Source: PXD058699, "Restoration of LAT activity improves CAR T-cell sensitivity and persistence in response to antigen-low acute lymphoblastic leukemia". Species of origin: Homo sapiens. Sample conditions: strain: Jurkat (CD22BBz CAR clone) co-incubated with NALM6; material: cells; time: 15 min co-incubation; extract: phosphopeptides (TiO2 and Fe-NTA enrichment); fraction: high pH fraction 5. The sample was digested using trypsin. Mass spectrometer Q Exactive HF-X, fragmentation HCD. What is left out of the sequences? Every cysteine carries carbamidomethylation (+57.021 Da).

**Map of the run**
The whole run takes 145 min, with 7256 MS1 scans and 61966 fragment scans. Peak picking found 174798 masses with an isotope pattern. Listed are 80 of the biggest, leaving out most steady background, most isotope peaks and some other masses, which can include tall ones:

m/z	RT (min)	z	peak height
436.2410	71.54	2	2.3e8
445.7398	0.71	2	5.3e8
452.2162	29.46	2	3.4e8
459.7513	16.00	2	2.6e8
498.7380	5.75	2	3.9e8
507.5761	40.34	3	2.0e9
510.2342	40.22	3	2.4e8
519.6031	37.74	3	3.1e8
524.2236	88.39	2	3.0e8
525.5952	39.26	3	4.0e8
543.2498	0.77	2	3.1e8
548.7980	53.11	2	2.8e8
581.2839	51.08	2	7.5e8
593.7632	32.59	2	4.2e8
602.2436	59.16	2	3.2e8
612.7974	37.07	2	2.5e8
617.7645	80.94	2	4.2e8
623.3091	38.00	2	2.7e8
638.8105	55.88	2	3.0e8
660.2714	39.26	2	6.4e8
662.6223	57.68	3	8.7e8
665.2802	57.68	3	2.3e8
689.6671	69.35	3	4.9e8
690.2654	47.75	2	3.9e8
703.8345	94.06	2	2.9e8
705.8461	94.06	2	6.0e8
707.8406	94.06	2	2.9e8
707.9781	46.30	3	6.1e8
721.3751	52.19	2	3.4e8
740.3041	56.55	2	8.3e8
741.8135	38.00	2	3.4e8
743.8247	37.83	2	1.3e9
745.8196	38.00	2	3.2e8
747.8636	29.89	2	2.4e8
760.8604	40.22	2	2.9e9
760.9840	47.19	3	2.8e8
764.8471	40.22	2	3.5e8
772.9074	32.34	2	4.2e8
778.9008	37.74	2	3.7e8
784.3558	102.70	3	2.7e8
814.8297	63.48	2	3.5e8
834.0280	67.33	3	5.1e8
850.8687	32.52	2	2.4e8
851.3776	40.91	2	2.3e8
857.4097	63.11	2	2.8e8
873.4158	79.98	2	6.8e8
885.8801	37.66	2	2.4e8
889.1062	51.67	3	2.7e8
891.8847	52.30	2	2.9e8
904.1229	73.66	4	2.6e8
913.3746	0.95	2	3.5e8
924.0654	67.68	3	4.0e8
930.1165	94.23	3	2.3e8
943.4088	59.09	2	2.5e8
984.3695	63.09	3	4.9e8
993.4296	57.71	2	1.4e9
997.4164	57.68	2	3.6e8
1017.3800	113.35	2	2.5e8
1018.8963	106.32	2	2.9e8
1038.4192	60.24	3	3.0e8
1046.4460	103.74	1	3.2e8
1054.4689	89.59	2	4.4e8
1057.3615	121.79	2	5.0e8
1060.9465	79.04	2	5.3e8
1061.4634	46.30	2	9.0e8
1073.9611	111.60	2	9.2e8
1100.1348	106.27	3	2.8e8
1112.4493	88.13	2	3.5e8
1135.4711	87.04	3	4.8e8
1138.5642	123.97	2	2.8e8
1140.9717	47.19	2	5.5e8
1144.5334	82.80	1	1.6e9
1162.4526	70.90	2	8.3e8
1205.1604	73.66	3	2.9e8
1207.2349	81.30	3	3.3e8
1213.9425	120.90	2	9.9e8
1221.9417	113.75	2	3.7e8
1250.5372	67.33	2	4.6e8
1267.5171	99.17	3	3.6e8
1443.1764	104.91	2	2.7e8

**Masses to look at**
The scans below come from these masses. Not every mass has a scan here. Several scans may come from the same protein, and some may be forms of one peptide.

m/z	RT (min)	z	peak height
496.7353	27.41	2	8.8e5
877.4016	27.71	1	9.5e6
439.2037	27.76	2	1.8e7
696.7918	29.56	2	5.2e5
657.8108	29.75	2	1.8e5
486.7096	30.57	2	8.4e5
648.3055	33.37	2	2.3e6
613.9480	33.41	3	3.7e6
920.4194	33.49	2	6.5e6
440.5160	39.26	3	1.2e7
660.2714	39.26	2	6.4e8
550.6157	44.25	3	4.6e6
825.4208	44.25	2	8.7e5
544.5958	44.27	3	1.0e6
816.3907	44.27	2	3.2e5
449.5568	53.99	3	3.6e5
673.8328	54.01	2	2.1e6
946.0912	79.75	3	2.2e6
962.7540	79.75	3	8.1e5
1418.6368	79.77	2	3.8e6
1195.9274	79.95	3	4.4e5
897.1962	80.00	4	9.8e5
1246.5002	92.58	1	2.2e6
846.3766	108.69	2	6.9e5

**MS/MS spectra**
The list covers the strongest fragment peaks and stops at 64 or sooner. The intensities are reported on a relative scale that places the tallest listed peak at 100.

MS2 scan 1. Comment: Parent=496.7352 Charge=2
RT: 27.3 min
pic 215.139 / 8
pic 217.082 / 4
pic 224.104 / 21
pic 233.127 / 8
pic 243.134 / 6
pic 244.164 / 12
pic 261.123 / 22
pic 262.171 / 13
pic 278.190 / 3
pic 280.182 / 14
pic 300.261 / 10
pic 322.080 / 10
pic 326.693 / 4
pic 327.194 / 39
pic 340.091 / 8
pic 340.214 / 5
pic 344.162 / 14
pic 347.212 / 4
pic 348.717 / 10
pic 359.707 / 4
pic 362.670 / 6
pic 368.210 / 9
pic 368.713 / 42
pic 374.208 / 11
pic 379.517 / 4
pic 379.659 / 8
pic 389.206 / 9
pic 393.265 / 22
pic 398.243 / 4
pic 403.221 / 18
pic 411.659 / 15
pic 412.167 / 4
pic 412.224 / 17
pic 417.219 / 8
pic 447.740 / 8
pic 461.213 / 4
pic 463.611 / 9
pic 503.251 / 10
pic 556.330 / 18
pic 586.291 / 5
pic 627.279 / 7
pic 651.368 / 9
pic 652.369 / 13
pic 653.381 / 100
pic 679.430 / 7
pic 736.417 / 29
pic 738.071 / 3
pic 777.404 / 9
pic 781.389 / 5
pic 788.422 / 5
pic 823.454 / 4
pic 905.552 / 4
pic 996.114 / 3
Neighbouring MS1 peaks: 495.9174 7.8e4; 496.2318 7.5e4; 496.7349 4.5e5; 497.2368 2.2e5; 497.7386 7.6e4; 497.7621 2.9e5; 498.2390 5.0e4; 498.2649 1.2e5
Annotated peaks:
m/z 653.381: y5
m/z 368.713: y6-H3PO4++
m/z 327.194: y5++
m/z 736.417: y6-H3PO4
m/z 393.265: y3
m/z 261.123: internal-PY
m/z 556.330: y4
m/z 280.182: y2
m/z 262.171: y2-H2O
m/z 374.208: internal-PYI
m/z 503.251: internal-PYIE
m/z 322.080: b3-H2O
m/z 215.139: internal-IE-CO
m/z 233.127: internal-PY-CO
m/z 340.091: b3
m/z 243.134: internal-IE
m/z 461.213: y7++
m/z 823.454: y7-H3PO4
Call: AST[Phospho]PYIEK[Label:2H(4)] (fairly confident, 95%)
Source protein: FAST kinase domain-containing protein 4 (TBRG4, Q969Z0)

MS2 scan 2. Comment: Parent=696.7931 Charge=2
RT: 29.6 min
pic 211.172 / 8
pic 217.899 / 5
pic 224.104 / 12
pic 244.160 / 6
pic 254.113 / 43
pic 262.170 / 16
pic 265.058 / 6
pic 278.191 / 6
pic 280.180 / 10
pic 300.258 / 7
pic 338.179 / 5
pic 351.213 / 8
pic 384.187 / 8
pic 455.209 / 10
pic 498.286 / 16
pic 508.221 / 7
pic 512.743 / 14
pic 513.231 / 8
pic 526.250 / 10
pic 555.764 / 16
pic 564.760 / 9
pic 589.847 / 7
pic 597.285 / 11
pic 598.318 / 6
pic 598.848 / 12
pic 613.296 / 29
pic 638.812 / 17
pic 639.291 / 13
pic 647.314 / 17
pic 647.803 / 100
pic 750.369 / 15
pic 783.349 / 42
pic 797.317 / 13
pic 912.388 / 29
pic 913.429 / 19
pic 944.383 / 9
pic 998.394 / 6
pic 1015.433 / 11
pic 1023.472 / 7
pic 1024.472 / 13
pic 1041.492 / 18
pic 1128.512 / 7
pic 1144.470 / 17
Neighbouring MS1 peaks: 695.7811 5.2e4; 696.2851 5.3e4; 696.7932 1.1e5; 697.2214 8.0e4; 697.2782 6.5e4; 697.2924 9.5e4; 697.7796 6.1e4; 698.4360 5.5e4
Annotated peaks:
m/z 647.803: prec-H3PO4++
m/z 254.113: b3-H3PO4
m/z 613.296: y10++
m/z 913.429: y7
m/z 1041.492: y8
m/z 1144.470: b10-H3PO4
m/z 555.764: y9-H2O++
m/z 262.170: y2-H2O
m/z 498.286: y4
m/z 750.369: y6
m/z 512.743: y8-NH3++
m/z 797.317: b7-H3PO4
m/z 1024.472: y8-NH3
m/z 1015.433: b9-H3PO4
m/z 280.180: y2
m/z 944.383: b8-H3PO4
m/z 564.760: y9++
m/z 351.213: y3
m/z 1023.472: y8-H2O
m/z 1128.512: y9
m/z 508.221: b9-H3PO4++
m/z 265.058: b2
Call: S[Phospho]PSQYHDFAEK[Label:2H(4)] (confident, 98%)
Source protein: Transcription factor 20 (TCF20, Q9UGU0)

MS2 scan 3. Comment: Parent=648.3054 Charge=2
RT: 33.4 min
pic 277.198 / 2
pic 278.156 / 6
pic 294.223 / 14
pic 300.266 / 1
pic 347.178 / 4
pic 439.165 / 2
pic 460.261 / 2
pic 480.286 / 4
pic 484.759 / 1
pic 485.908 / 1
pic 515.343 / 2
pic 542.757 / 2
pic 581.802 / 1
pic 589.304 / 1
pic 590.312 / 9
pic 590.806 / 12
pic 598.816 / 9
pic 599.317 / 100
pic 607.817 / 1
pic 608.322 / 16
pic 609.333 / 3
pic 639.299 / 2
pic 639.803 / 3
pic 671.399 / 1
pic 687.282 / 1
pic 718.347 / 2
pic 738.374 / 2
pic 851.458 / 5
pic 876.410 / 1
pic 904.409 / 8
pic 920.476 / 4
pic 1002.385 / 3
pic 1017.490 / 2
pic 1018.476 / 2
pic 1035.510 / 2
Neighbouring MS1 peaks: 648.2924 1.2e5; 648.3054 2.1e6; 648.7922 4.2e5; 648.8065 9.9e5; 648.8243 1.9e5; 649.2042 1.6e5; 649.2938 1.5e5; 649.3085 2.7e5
Annotated peaks:
m/z 599.317: prec-H3PO4++
m/z 294.223: y2
m/z 904.409: b8-H3PO4
m/z 278.156: b2
m/z 851.458: y7
m/z 920.476: y8-H3PO4
m/z 347.178: b3-H3PO4
m/z 480.286: y4
m/z 609.333: y5
m/z 639.803: prec-H2O++ iso1
m/z 1002.385: b8
m/z 1035.510: y9-H3PO4
m/z 460.261: b4-H3PO4
m/z 738.374: y6
m/z 639.299: prec-H2O++
m/z 718.347: b6-H3PO4
m/z 1017.490: b9-H3PO4
m/z 277.198: y2-NH3
m/z 589.304: b5-H3PO4
m/z 687.282: b5
Call: R[Label:13C(6)]DS[Phospho]LEEGELR[Label:13C(6)] (confident, 99%)
Source protein: Cyclin-dependent kinase 11A (CDK11A, Q9UQ88) (or a close relative)

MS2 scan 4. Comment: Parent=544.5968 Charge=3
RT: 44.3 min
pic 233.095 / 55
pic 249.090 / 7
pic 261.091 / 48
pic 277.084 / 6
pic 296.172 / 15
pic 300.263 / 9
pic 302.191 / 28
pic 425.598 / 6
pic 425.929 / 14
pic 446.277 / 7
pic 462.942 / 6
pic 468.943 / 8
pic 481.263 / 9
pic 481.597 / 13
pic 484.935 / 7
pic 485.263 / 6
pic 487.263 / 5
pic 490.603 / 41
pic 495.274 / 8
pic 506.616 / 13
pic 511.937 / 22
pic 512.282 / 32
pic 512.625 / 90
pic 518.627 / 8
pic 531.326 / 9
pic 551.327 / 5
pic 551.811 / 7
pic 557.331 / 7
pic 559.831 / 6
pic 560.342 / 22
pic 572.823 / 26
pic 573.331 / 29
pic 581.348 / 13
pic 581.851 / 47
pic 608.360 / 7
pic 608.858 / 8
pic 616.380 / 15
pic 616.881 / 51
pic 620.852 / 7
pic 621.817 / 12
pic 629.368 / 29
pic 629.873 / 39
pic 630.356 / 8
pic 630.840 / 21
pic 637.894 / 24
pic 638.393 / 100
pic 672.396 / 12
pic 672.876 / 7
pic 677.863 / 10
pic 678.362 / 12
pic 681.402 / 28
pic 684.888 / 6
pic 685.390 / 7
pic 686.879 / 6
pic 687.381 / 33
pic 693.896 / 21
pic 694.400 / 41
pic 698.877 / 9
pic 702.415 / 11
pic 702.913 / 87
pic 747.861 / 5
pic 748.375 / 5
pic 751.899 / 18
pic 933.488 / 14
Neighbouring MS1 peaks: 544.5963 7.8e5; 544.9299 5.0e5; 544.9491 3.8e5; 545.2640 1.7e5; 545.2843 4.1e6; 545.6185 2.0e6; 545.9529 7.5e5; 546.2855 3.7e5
Annotated peaks:
m/z 629.873: y10-H3PO4++ iso1
m/z 629.368: y10-H3PO4++
m/z 572.823: y9-H3PO4++
m/z 511.937: prec-H3PO4+++
m/z 693.896: y11-H3PO4++
m/z 296.172: y4++
m/z 621.817: y9++
m/z 678.362: y10++
m/z 249.090: a2
m/z 277.084: b2
Call: M[Oxidation]EITIRNS[Phospho]PYRR (fairly confident, 85%) or anything else (doubtful, 15%)
Source protein: Cyclin-dependent kinase 11A (CDK11A, Q9UQ88) (or a close relative)

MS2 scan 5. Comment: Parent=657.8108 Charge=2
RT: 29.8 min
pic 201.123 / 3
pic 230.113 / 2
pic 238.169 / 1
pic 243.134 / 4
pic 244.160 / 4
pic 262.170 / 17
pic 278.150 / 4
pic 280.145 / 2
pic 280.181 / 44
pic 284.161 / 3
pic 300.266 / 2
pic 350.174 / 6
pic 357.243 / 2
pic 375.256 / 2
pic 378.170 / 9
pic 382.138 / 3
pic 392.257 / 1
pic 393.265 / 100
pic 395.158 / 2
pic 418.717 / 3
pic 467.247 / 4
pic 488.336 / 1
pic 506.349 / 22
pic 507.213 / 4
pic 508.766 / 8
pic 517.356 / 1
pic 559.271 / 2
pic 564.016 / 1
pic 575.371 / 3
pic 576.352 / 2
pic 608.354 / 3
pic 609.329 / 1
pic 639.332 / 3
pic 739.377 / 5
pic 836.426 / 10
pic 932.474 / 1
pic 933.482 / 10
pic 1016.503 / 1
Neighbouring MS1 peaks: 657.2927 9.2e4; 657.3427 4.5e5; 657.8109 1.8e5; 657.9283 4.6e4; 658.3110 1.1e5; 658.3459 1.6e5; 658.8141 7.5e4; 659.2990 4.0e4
Annotated peaks:
m/z 836.426: y8
m/z 933.482: y9
m/z 508.766: y10-H3PO4++
m/z 739.377: y7
m/z 467.247: y9++
m/z 382.138: b3
m/z 284.161: b3-H3PO4
m/z 201.123: b2
m/z 418.717: y8++
m/z 1016.503: y10-H3PO4
m/z 238.169: y2
Call: SLT[Phospho]PPPSSTESK[Label:2H(4)] (leaning, 80%) or anything else (doubtful, 20%)
Source protein: Transcription factor 20 (TCF20, Q9UGU0), if the peptide is right

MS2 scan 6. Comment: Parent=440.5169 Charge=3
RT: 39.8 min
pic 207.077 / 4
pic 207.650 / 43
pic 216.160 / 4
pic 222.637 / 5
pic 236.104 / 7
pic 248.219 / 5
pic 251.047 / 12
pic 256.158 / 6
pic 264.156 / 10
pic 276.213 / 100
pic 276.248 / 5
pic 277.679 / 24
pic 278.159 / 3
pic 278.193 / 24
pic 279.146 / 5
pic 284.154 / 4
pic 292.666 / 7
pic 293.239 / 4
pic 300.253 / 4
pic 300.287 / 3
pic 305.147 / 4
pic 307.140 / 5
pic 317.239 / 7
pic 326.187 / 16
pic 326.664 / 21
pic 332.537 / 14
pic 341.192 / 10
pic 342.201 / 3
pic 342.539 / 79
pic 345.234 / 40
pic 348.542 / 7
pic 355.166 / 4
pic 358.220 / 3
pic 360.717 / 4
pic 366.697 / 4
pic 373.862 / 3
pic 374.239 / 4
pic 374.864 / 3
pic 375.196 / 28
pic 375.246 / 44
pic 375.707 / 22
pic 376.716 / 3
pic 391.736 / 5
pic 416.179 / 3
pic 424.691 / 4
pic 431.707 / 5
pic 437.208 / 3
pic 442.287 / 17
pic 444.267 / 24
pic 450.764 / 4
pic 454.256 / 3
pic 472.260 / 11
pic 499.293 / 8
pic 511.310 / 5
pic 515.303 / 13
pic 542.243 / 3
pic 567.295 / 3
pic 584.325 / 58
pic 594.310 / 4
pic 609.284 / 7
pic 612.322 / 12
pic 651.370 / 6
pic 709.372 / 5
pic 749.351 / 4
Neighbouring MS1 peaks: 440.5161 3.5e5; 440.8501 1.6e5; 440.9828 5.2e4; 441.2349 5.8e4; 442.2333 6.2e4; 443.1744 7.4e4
Annotated peaks: no assignments
Call: not identified

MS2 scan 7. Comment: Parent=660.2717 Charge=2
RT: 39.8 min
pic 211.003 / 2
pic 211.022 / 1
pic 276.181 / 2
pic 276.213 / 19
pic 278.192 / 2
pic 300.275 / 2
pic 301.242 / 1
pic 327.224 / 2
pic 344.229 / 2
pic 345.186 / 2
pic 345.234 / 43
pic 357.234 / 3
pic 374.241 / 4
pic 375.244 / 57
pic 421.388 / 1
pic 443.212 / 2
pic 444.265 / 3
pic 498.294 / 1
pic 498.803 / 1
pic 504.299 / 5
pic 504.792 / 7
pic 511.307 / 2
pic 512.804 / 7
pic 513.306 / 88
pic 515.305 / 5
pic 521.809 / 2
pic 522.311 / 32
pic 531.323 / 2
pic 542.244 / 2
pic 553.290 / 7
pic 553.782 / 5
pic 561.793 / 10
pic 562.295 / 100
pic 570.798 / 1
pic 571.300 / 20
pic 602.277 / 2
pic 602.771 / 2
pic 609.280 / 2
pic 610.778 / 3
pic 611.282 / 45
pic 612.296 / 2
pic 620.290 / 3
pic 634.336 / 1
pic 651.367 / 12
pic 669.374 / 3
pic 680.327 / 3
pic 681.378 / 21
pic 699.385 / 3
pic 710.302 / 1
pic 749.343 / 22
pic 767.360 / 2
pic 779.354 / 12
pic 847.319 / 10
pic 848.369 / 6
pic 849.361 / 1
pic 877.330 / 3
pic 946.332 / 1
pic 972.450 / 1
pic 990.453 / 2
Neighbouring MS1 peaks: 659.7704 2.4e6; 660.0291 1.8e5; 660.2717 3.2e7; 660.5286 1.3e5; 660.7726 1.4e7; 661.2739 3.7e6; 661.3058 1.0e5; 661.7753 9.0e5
Annotated peaks: no assignments
Call: unassigned

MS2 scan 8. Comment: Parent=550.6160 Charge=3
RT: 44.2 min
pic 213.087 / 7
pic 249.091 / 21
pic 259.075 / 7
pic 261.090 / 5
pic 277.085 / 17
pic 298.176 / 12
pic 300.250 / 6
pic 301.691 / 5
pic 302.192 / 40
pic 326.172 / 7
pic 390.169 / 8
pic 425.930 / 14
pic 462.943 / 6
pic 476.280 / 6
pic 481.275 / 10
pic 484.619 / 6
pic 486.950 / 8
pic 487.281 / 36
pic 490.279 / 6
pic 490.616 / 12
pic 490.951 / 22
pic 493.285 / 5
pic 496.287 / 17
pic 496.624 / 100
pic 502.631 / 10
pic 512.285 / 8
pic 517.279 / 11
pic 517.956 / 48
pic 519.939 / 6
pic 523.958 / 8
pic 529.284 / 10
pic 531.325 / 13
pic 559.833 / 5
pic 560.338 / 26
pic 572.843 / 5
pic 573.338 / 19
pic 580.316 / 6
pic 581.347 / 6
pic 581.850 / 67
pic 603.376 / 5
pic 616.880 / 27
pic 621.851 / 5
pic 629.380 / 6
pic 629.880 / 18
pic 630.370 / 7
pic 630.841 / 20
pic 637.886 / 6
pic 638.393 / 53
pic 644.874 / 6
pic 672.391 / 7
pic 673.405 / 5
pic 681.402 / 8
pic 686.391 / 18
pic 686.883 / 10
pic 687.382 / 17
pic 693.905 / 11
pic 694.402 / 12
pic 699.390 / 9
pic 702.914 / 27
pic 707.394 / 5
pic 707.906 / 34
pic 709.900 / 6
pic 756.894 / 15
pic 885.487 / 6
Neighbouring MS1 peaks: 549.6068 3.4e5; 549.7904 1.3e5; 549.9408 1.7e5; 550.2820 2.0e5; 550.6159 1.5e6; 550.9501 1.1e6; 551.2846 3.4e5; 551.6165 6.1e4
Compared with scan 4, this peptide measures about 18.06 Da heavier. Shared peaks include that scan's b2. Shifted by that mass, divided by the ion's charge: scan 4's y9++ to 630.841, y10++ to 687.382.
Annotated peaks:
m/z 581.850: y9-H3PO4++
m/z 638.393: y10-H3PO4++
m/z 517.956: prec-H3PO4+++
m/z 302.192: y4++
m/z 702.914: y11-H3PO4++
m/z 249.091: a2
m/z 630.841: y9++
m/z 277.085: b2
m/z 687.382: y10++
m/z 531.325: y8-H3PO4++
m/z 529.284: prec-CH4SO+++
m/z 390.169: b3
m/z 326.172: b3-CH4SO
m/z 213.087: b2-CH4SO
m/z 259.075: b2-H2O
m/z 580.316: y8++
m/z 603.376: y4
Call: M[Oxidation]EITIR[Label:13C(6)]NS[Phospho]PYR[Label:13C(6)]R[Label:13C(6)] (confident, 99%)
Source protein: Cyclin-dependent kinase 11A (CDK11A, Q9UQ88) (or a close relative)

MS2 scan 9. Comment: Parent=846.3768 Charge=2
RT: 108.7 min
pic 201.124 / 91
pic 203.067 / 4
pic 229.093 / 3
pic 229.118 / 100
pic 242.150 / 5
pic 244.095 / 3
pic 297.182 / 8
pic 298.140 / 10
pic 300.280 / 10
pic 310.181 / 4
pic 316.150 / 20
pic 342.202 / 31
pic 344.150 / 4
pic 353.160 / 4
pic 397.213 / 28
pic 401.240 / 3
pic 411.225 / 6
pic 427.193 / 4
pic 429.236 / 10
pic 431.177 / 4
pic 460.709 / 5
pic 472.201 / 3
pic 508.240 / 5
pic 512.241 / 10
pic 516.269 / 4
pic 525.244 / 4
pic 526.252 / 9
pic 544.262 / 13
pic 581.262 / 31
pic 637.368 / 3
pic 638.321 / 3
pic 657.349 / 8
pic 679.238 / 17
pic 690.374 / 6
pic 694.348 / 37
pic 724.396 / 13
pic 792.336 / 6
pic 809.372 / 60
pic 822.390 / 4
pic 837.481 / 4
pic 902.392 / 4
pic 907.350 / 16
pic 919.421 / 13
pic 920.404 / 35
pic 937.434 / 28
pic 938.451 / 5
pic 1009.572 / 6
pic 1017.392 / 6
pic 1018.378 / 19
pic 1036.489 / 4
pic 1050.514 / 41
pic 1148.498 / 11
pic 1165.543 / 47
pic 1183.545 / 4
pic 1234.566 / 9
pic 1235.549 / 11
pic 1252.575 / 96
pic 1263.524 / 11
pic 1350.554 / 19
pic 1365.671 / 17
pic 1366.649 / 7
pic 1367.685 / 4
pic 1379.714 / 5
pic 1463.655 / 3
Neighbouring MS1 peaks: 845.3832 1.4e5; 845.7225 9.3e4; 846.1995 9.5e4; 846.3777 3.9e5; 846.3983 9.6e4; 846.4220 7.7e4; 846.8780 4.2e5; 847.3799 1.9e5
Annotated peaks:
m/z 229.118: b2
m/z 1252.575: y11-H3PO4
m/z 201.124: a2
m/z 809.372: y7-H3PO4
m/z 1165.543: y10-H3PO4
m/z 1050.514: y9-H3PO4
m/z 694.348: y6-H3PO4
m/z 342.202: b3
m/z 581.262: y5-H3PO4
m/z 397.213: y3
m/z 937.434: y8-H3PO4
m/z 316.150: internal-LSD
m/z 1350.554: y11
m/z 1018.378: y8-NH3
m/z 1365.671: y12-H3PO4
m/z 679.238: y5
m/z 907.350: y7
m/z 544.262: b5
m/z 1148.498: y9
m/z 1263.524: y10
m/z 512.241: y4
m/z 429.236: b4
m/z 298.140: internal-LSD-H2O
m/z 526.252: b5-H2O
m/z 657.349: b6
m/z 411.225: b4-H2O
m/z 1017.392: y8-H2O
m/z 242.150: internal-LQ
m/z 310.181: y2
m/z 203.067: internal-SD
m/z 516.269: a5
m/z 401.240: a4
m/z 1463.655: y12
m/z 244.095: internal-QD
Call: DLLSDLQDIS[Phospho]DSER[Label:13C(6)] (confident, 99%)
Source protein: Cyclin-dependent kinase 11A (CDK11A, Q9UQ88) (or a close relative)

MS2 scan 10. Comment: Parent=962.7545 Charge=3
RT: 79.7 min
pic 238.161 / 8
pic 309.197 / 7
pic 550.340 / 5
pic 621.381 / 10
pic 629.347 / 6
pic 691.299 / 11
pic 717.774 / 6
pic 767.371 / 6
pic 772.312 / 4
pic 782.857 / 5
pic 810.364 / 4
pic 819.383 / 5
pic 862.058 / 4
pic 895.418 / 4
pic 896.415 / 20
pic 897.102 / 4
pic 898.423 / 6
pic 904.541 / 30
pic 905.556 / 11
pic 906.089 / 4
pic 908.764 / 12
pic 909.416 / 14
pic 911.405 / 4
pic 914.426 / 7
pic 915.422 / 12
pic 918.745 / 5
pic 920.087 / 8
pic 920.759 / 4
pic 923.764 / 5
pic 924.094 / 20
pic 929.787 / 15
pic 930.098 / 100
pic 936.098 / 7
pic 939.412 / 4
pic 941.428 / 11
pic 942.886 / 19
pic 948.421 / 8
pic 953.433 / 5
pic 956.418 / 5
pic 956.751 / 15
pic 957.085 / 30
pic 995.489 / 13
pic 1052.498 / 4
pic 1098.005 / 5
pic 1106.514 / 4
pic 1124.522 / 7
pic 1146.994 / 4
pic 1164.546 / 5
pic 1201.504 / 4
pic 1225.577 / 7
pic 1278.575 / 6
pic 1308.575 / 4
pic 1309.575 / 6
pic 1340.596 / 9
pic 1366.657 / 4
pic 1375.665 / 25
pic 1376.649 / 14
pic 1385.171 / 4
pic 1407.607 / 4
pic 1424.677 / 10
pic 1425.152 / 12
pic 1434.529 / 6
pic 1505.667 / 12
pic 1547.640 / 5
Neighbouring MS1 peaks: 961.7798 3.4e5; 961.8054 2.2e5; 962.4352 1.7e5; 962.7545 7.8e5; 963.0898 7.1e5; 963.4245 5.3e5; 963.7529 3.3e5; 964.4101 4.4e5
Annotated peaks:
m/z 930.098: prec-H3PO4+++
m/z 957.085: prec-NH3+++
m/z 904.541: y9
m/z 942.886: b17-H3PO4++
m/z 956.751: prec-H2O+++
m/z 621.381: y6
m/z 238.161: y2
m/z 309.197: y3
m/z 1309.575: y12
m/z 550.340: y5
m/z 810.364: y15-H2O++
Call: MEER[Label:13C(6)]PAETNANVDNS[Phospho]AS[Phospho]PSVAQLAGR[Label:13C(6)] (doubtful, 30%) or MEER[Label:13C(6)]PAET[Phospho]NANVDNSAS[Phospho]PSVAQLAGR[Label:13C(6)] (doubtful, 25%) or anything else (tentative, 45%)
The doubt is over which residue is modified.
Source protein: CapZ-interacting protein (RCSD1, Q6JBY9), if the peptide is right

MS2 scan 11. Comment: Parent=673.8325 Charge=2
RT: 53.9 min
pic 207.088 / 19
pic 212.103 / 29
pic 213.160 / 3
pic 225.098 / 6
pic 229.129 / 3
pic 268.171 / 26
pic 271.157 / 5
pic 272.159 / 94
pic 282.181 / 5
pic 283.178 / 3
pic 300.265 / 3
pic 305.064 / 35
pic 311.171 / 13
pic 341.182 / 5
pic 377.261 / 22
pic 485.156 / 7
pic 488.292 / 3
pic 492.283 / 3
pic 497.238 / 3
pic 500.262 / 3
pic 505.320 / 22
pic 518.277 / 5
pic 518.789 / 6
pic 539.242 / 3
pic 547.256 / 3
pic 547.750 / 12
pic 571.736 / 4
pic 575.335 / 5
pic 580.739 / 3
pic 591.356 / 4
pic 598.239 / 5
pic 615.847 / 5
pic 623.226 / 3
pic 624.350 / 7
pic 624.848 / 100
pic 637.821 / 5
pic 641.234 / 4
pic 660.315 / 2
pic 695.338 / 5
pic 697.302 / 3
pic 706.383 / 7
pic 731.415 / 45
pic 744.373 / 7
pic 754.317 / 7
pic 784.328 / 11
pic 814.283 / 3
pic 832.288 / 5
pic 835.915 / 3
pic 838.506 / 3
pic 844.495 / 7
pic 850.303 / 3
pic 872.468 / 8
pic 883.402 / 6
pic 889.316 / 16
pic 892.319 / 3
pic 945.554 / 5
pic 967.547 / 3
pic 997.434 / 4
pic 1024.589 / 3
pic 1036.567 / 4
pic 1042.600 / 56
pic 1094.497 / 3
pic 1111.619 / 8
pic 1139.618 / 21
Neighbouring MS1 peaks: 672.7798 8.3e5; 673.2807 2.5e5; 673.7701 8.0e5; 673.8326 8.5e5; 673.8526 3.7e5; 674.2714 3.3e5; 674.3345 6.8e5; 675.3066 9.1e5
Annotated peaks:
m/z 624.848: prec-H3PO4++
m/z 1042.600: y10
m/z 731.415: y7
m/z 305.064: b2
m/z 212.103: internal-PGG
m/z 505.320: y5
m/z 207.088: b2-H3PO4
m/z 1111.619: y11-H3PO4
m/z 844.495: y8
m/z 744.373: b7-H3PO4
m/z 485.156: b4-H2O
m/z 945.554: y9
m/z 598.239: b5-H2O
m/z 518.277: b5-H3PO4
m/z 1024.589: y10-H2O
m/z 488.292: y5-NH3
Call: HS[Phospho]PTLPEPGGLR[Label:13C(6)] (confident, 99%)
Source protein: RNA-binding protein MEX3D (MEX3D, Q86XN8)

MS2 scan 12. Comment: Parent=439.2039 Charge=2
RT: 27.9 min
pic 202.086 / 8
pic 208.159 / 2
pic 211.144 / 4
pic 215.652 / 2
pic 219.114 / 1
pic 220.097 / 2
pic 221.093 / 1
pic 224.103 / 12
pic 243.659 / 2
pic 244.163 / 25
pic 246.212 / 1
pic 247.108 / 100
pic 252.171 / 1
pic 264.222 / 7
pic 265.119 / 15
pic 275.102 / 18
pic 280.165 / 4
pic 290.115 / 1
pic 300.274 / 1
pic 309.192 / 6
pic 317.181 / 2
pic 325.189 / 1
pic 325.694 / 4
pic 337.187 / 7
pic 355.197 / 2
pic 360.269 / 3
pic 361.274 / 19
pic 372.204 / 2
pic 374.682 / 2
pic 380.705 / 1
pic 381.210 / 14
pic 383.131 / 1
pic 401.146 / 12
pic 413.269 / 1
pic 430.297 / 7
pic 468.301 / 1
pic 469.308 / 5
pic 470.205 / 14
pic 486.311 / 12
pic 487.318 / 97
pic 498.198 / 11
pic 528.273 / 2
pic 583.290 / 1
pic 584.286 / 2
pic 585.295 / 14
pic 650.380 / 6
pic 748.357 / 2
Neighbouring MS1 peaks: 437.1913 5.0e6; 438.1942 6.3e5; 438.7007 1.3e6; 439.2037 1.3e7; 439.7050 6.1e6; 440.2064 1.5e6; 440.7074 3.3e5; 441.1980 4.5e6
Annotated peaks:
m/z 487.318: y5-H3PO4
m/z 244.163: y5-H3PO4++
m/z 361.274: y3
m/z 275.102: b2-H2O
m/z 265.119: a2
m/z 585.295: y5
m/z 264.222: y2
m/z 430.297: y4-H3PO4
m/z 650.380: y6-H3PO4
m/z 325.694: y6-H3PO4++
m/z 211.144: internal-PL
m/z 374.682: y6++
m/z 528.273: y4
m/z 215.652: y4-H3PO4++
m/z 748.357: y6
m/z 221.093: internal-YG
m/z 246.212: y2-H2O
Call: EYGS[Phospho]PLK[Label:2H(4)] (confident, 99%)
Source protein: Cyclin-dependent kinase 11A (CDK11A, Q9UQ88) (or a close relative)

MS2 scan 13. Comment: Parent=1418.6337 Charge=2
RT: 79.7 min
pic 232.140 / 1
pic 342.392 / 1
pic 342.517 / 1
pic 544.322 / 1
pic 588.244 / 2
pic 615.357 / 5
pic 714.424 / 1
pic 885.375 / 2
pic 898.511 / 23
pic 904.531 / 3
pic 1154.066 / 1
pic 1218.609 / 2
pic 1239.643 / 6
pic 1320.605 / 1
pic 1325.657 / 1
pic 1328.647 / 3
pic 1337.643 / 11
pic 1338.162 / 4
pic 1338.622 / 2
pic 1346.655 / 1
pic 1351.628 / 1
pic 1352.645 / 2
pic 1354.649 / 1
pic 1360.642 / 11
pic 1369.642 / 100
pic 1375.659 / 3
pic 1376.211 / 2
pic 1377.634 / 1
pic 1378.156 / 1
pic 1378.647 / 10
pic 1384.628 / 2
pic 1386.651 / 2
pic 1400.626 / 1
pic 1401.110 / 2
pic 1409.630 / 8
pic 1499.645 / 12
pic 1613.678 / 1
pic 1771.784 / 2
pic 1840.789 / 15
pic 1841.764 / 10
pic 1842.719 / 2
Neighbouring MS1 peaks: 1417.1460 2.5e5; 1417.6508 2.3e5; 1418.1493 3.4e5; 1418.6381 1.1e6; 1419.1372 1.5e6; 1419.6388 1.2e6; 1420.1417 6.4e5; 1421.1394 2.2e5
Annotated peaks:
m/z 1369.642: prec-H3PO4++
m/z 898.511: y9
m/z 1840.789: b17-H3PO4
m/z 1499.645: b13
m/z 1409.630: prec-H2O++
m/z 1239.643: y13-H3PO4
m/z 615.357: y6
m/z 885.375: b7
m/z 588.244: b4
m/z 1218.609: y24-H3PO4++
m/z 1384.628: b12
m/z 714.424: y7
m/z 1613.678: b14
m/z 232.140: y2
m/z 544.322: y5
m/z 1154.066: y23-H3PO4++
m/z 1320.605: y13-NH3
Call: [Acetyl]-MEERPAETNANVDNSAS[Phospho]PSVAQLAGR (fairly confident, 90%) or [Acetyl]-MEERPAETNANVDNS[Phospho]ASPSVAQLAGR (doubtful, 5%)
The doubt is over which residue is modified.
Source protein: CapZ-interacting protein (RCSD1, Q6JBY9)

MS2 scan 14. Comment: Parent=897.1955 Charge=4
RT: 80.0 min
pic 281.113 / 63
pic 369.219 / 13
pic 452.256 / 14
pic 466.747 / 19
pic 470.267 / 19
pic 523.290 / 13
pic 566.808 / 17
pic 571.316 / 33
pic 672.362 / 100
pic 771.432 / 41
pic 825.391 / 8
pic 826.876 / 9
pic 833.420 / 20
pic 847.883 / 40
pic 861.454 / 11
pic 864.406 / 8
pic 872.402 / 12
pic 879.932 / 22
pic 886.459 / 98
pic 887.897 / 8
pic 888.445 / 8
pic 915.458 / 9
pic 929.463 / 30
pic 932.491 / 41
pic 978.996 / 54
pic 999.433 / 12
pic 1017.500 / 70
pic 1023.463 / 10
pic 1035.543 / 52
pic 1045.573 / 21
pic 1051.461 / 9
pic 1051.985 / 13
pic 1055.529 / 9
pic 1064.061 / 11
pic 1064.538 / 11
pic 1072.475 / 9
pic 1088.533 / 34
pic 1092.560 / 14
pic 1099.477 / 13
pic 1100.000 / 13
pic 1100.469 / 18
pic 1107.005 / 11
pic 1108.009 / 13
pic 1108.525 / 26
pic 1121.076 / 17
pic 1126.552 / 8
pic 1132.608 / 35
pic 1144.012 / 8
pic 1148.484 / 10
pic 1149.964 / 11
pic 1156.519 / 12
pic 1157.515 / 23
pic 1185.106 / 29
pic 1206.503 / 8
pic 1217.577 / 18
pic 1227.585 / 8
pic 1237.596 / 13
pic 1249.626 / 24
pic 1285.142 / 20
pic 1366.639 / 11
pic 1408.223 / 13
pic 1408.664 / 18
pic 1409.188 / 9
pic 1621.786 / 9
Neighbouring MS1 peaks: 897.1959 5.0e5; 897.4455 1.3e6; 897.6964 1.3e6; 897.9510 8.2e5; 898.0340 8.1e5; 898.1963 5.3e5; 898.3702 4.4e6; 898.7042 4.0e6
Annotated peaks:
m/z 672.362: y6
m/z 886.459: y8
m/z 1017.500: y9
m/z 978.996: b18++
m/z 1035.543: b19++
m/z 771.432: y7
m/z 932.491: b9
m/z 1132.608: b11
m/z 1088.533: y10
m/z 571.316: y5
m/z 929.463: b17++
m/z 1185.106: b23++
m/z 1249.626: b24++
m/z 879.932: b16++
m/z 1045.573: b10
m/z 1285.142: b25++
m/z 833.420: b24+++
m/z 470.267: y4
m/z 466.747: b9++
m/z 1217.577: y11
m/z 566.808: b11++
m/z 1121.076: b22++
m/z 1092.560: b21++
m/z 452.256: y4-H2O
m/z 369.219: y3
m/z 523.290: b10++
m/z 1064.061: b20++
m/z 861.454: b8
m/z 1621.786: b15
m/z 1055.529: b20-NH3++
m/z 915.458: b9-NH3
m/z 1227.585: y23++
Call: TER[Label:13C(6)]PVNSAALSPNYDHVVLGGGQEAMDVTTTSTR[Label:13C(6)] (confident, 99%)
Source protein: Eukaryotic translation initiation factor 3 subunit I (EIF3I, Q13347)

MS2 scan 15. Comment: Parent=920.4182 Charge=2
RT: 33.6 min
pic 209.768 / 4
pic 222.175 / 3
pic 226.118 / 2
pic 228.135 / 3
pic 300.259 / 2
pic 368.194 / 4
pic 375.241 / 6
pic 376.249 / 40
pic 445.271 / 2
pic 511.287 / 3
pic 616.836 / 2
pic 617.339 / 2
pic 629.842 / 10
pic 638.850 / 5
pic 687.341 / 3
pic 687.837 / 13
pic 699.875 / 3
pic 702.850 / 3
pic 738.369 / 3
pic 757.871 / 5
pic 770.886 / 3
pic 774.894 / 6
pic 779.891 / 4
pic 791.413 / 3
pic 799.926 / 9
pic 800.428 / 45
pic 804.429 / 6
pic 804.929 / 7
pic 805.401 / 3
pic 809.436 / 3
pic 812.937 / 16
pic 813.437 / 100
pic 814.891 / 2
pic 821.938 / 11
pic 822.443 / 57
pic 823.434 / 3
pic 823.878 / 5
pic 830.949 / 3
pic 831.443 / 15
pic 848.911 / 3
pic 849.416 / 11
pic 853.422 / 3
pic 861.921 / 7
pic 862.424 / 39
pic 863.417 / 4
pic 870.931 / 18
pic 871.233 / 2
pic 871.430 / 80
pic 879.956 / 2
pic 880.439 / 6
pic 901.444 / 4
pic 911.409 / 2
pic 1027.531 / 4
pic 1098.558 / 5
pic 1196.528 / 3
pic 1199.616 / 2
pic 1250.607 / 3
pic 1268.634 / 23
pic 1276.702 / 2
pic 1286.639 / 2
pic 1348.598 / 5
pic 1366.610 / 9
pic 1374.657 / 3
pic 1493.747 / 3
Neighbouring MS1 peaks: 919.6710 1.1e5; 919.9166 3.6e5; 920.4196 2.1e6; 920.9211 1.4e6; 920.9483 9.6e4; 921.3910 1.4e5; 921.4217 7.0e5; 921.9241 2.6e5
Annotated peaks:
m/z 871.430: prec-H3PO4++
m/z 376.249: y4
m/z 687.837: y13++
m/z 849.416: b8-H2O
m/z 1366.610: b13-H3PO4
m/z 757.871: y15-H3PO4++
m/z 1098.558: b11-H3PO4
m/z 638.850: y13-H3PO4++
m/z 368.194: b4-H3PO4
m/z 1027.531: b10-H3PO4
m/z 228.135: b2
m/z 1374.657: y13
m/z 222.175: y2
m/z 226.118: internal-PGA
m/z 1199.616: b12-H3PO4
m/z 911.409: prec-H2O++
m/z 814.891: y16-H3PO4++
m/z 445.271: y5-H3PO4
Call: LNAS[Phospho]PAAR[Label:13C(6)]EEATS[Phospho]PGAK[Label:2H(4)] (confident, 98%)
Source protein: Transcription factor 20 (TCF20, Q9UGU0)

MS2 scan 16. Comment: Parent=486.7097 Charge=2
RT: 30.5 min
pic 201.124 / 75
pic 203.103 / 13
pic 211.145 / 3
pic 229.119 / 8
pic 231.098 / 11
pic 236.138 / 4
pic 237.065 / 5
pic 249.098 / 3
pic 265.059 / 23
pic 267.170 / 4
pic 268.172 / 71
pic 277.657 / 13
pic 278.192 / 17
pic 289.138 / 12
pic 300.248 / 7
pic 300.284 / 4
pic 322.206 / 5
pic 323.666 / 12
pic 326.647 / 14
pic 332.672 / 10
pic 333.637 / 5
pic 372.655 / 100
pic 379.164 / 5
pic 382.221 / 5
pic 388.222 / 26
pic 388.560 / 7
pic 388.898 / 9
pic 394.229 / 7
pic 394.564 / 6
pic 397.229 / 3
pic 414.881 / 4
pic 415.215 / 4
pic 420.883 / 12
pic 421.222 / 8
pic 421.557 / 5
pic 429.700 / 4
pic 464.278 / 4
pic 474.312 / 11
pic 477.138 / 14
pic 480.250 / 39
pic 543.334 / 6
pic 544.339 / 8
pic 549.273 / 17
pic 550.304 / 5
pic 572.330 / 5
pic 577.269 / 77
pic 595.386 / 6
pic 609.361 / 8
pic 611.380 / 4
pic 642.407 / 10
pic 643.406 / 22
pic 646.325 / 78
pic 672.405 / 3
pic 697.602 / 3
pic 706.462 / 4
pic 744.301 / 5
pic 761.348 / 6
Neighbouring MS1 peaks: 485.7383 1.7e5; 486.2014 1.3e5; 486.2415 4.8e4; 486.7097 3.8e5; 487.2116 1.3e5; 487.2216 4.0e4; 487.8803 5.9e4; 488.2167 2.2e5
Annotated peaks:
m/z 372.655: y6++
m/z 646.325: y6-H3PO4
m/z 201.124: a2
m/z 268.172: y2
m/z 480.250: y4
m/z 265.059: internal-PS[Phospho]
m/z 549.273: y5-H3PO4
m/z 477.138: internal-PS[Phospho]PD
m/z 323.666: y6-H3PO4++
m/z 229.119: b2
m/z 237.065: internal-PS[Phospho]-CO
m/z 744.301: y6
m/z 211.145: internal-LP
Call: DLPS[Phospho]PDSR[Label:13C(6)] (fairly confident, 95%)
Source protein: Transcription factor 20 (TCF20, Q9UGU0)

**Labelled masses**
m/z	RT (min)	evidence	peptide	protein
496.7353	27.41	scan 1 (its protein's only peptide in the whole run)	AST[Phospho]PYIEK[Label:2H(4)]	TBRG4 (rests on one peptide)
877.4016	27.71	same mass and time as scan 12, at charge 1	EYGS[Phospho]PLK[Label:2H(4)]	CDK11A (or a close relative)
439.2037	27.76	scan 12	EYGS[Phospho]PLK[Label:2H(4)]	CDK11A (or a close relative)
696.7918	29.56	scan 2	S[Phospho]PSQYHDFAEK[Label:2H(4)]	TCF20
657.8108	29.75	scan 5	SLT[Phospho]PPPSSTESK[Label:2H(4)] (uncertain)	TCF20, if the peptide is right
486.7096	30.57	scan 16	DLPS[Phospho]PDSR[Label:13C(6)]	TCF20
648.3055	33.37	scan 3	R[Label:13C(6)]DS[Phospho]LEEGELR[Label:13C(6)]	CDK11A (or a close relative)
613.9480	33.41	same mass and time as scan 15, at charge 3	LNAS[Phospho]PAAR[Label:13C(6)]EEATS[Phospho]PGAK[Label:2H(4)]	TCF20
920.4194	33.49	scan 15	LNAS[Phospho]PAAR[Label:13C(6)]EEATS[Phospho]PGAK[Label:2H(4)]	TCF20
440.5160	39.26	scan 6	unknown	-
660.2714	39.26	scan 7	unknown	-
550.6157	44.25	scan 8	M[Oxidation]EITIR[Label:13C(6)]NS[Phospho]PYR[Label:13C(6)]R[Label:13C(6)]	CDK11A (or a close relative)
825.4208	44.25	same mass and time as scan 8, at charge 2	M[Oxidation]EITIR[Label:13C(6)]NS[Phospho]PYR[Label:13C(6)]R[Label:13C(6)]	CDK11A (or a close relative)
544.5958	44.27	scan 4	M[Oxidation]EITIRNS[Phospho]PYRR	CDK11A (or a close relative)
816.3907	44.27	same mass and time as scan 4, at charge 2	M[Oxidation]EITIRNS[Phospho]PYRR	CDK11A (or a close relative)
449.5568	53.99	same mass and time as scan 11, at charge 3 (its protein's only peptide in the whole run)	HS[Phospho]PTLPEPGGLR[Label:13C(6)]	MEX3D (rests on one peptide)
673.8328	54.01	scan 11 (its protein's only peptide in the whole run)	HS[Phospho]PTLPEPGGLR[Label:13C(6)]	MEX3D (rests on one peptide)
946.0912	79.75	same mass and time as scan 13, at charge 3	[Acetyl]-MEERPAETNANVDNSAS[Phospho]PSVAQLAGR (site uncertain)	RCSD1
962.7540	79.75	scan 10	MEER[Label:13C(6)]PAETNANVDNS[Phospho]AS[Phospho]PSVAQLAGR[Label:13C(6)] (only a guess)	RCSD1, if the peptide is right
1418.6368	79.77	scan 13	[Acetyl]-MEERPAETNANVDNSAS[Phospho]PSVAQLAGR (site uncertain)	RCSD1
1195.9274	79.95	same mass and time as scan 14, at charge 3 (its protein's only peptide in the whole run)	TER[Label:13C(6)]PVNSAALSPNYDHVVLGGGQEAMDVTTTSTR[Label:13C(6)]	EIF3I (rests on one peptide)
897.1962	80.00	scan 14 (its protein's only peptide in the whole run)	TER[Label:13C(6)]PVNSAALSPNYDHVVLGGGQEAMDVTTTSTR[Label:13C(6)]	EIF3I (rests on one peptide)
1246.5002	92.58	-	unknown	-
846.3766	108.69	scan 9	DLLSDLQDIS[Phospho]DSER[Label:13C(6)]	CDK11A (or a close relative)

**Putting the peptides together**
- Scans 2, 15 and 16: 3 peptides of Transcription factor 20 (TCF20, Q9UGU0). These scans cover residues 571-587, 1005-1015 and 1319-1326 of its 1960 residues. Scan 5 may belong here too.
- Scans 3, 4, 8, 9 and 12: 4 peptides of Cyclin-dependent kinase 11A (CDK11A, Q9UQ88). These scans cover residues 45-54, 58-69, 262-275 and 574-580 of its 783 residues. Each could also come from a close relative.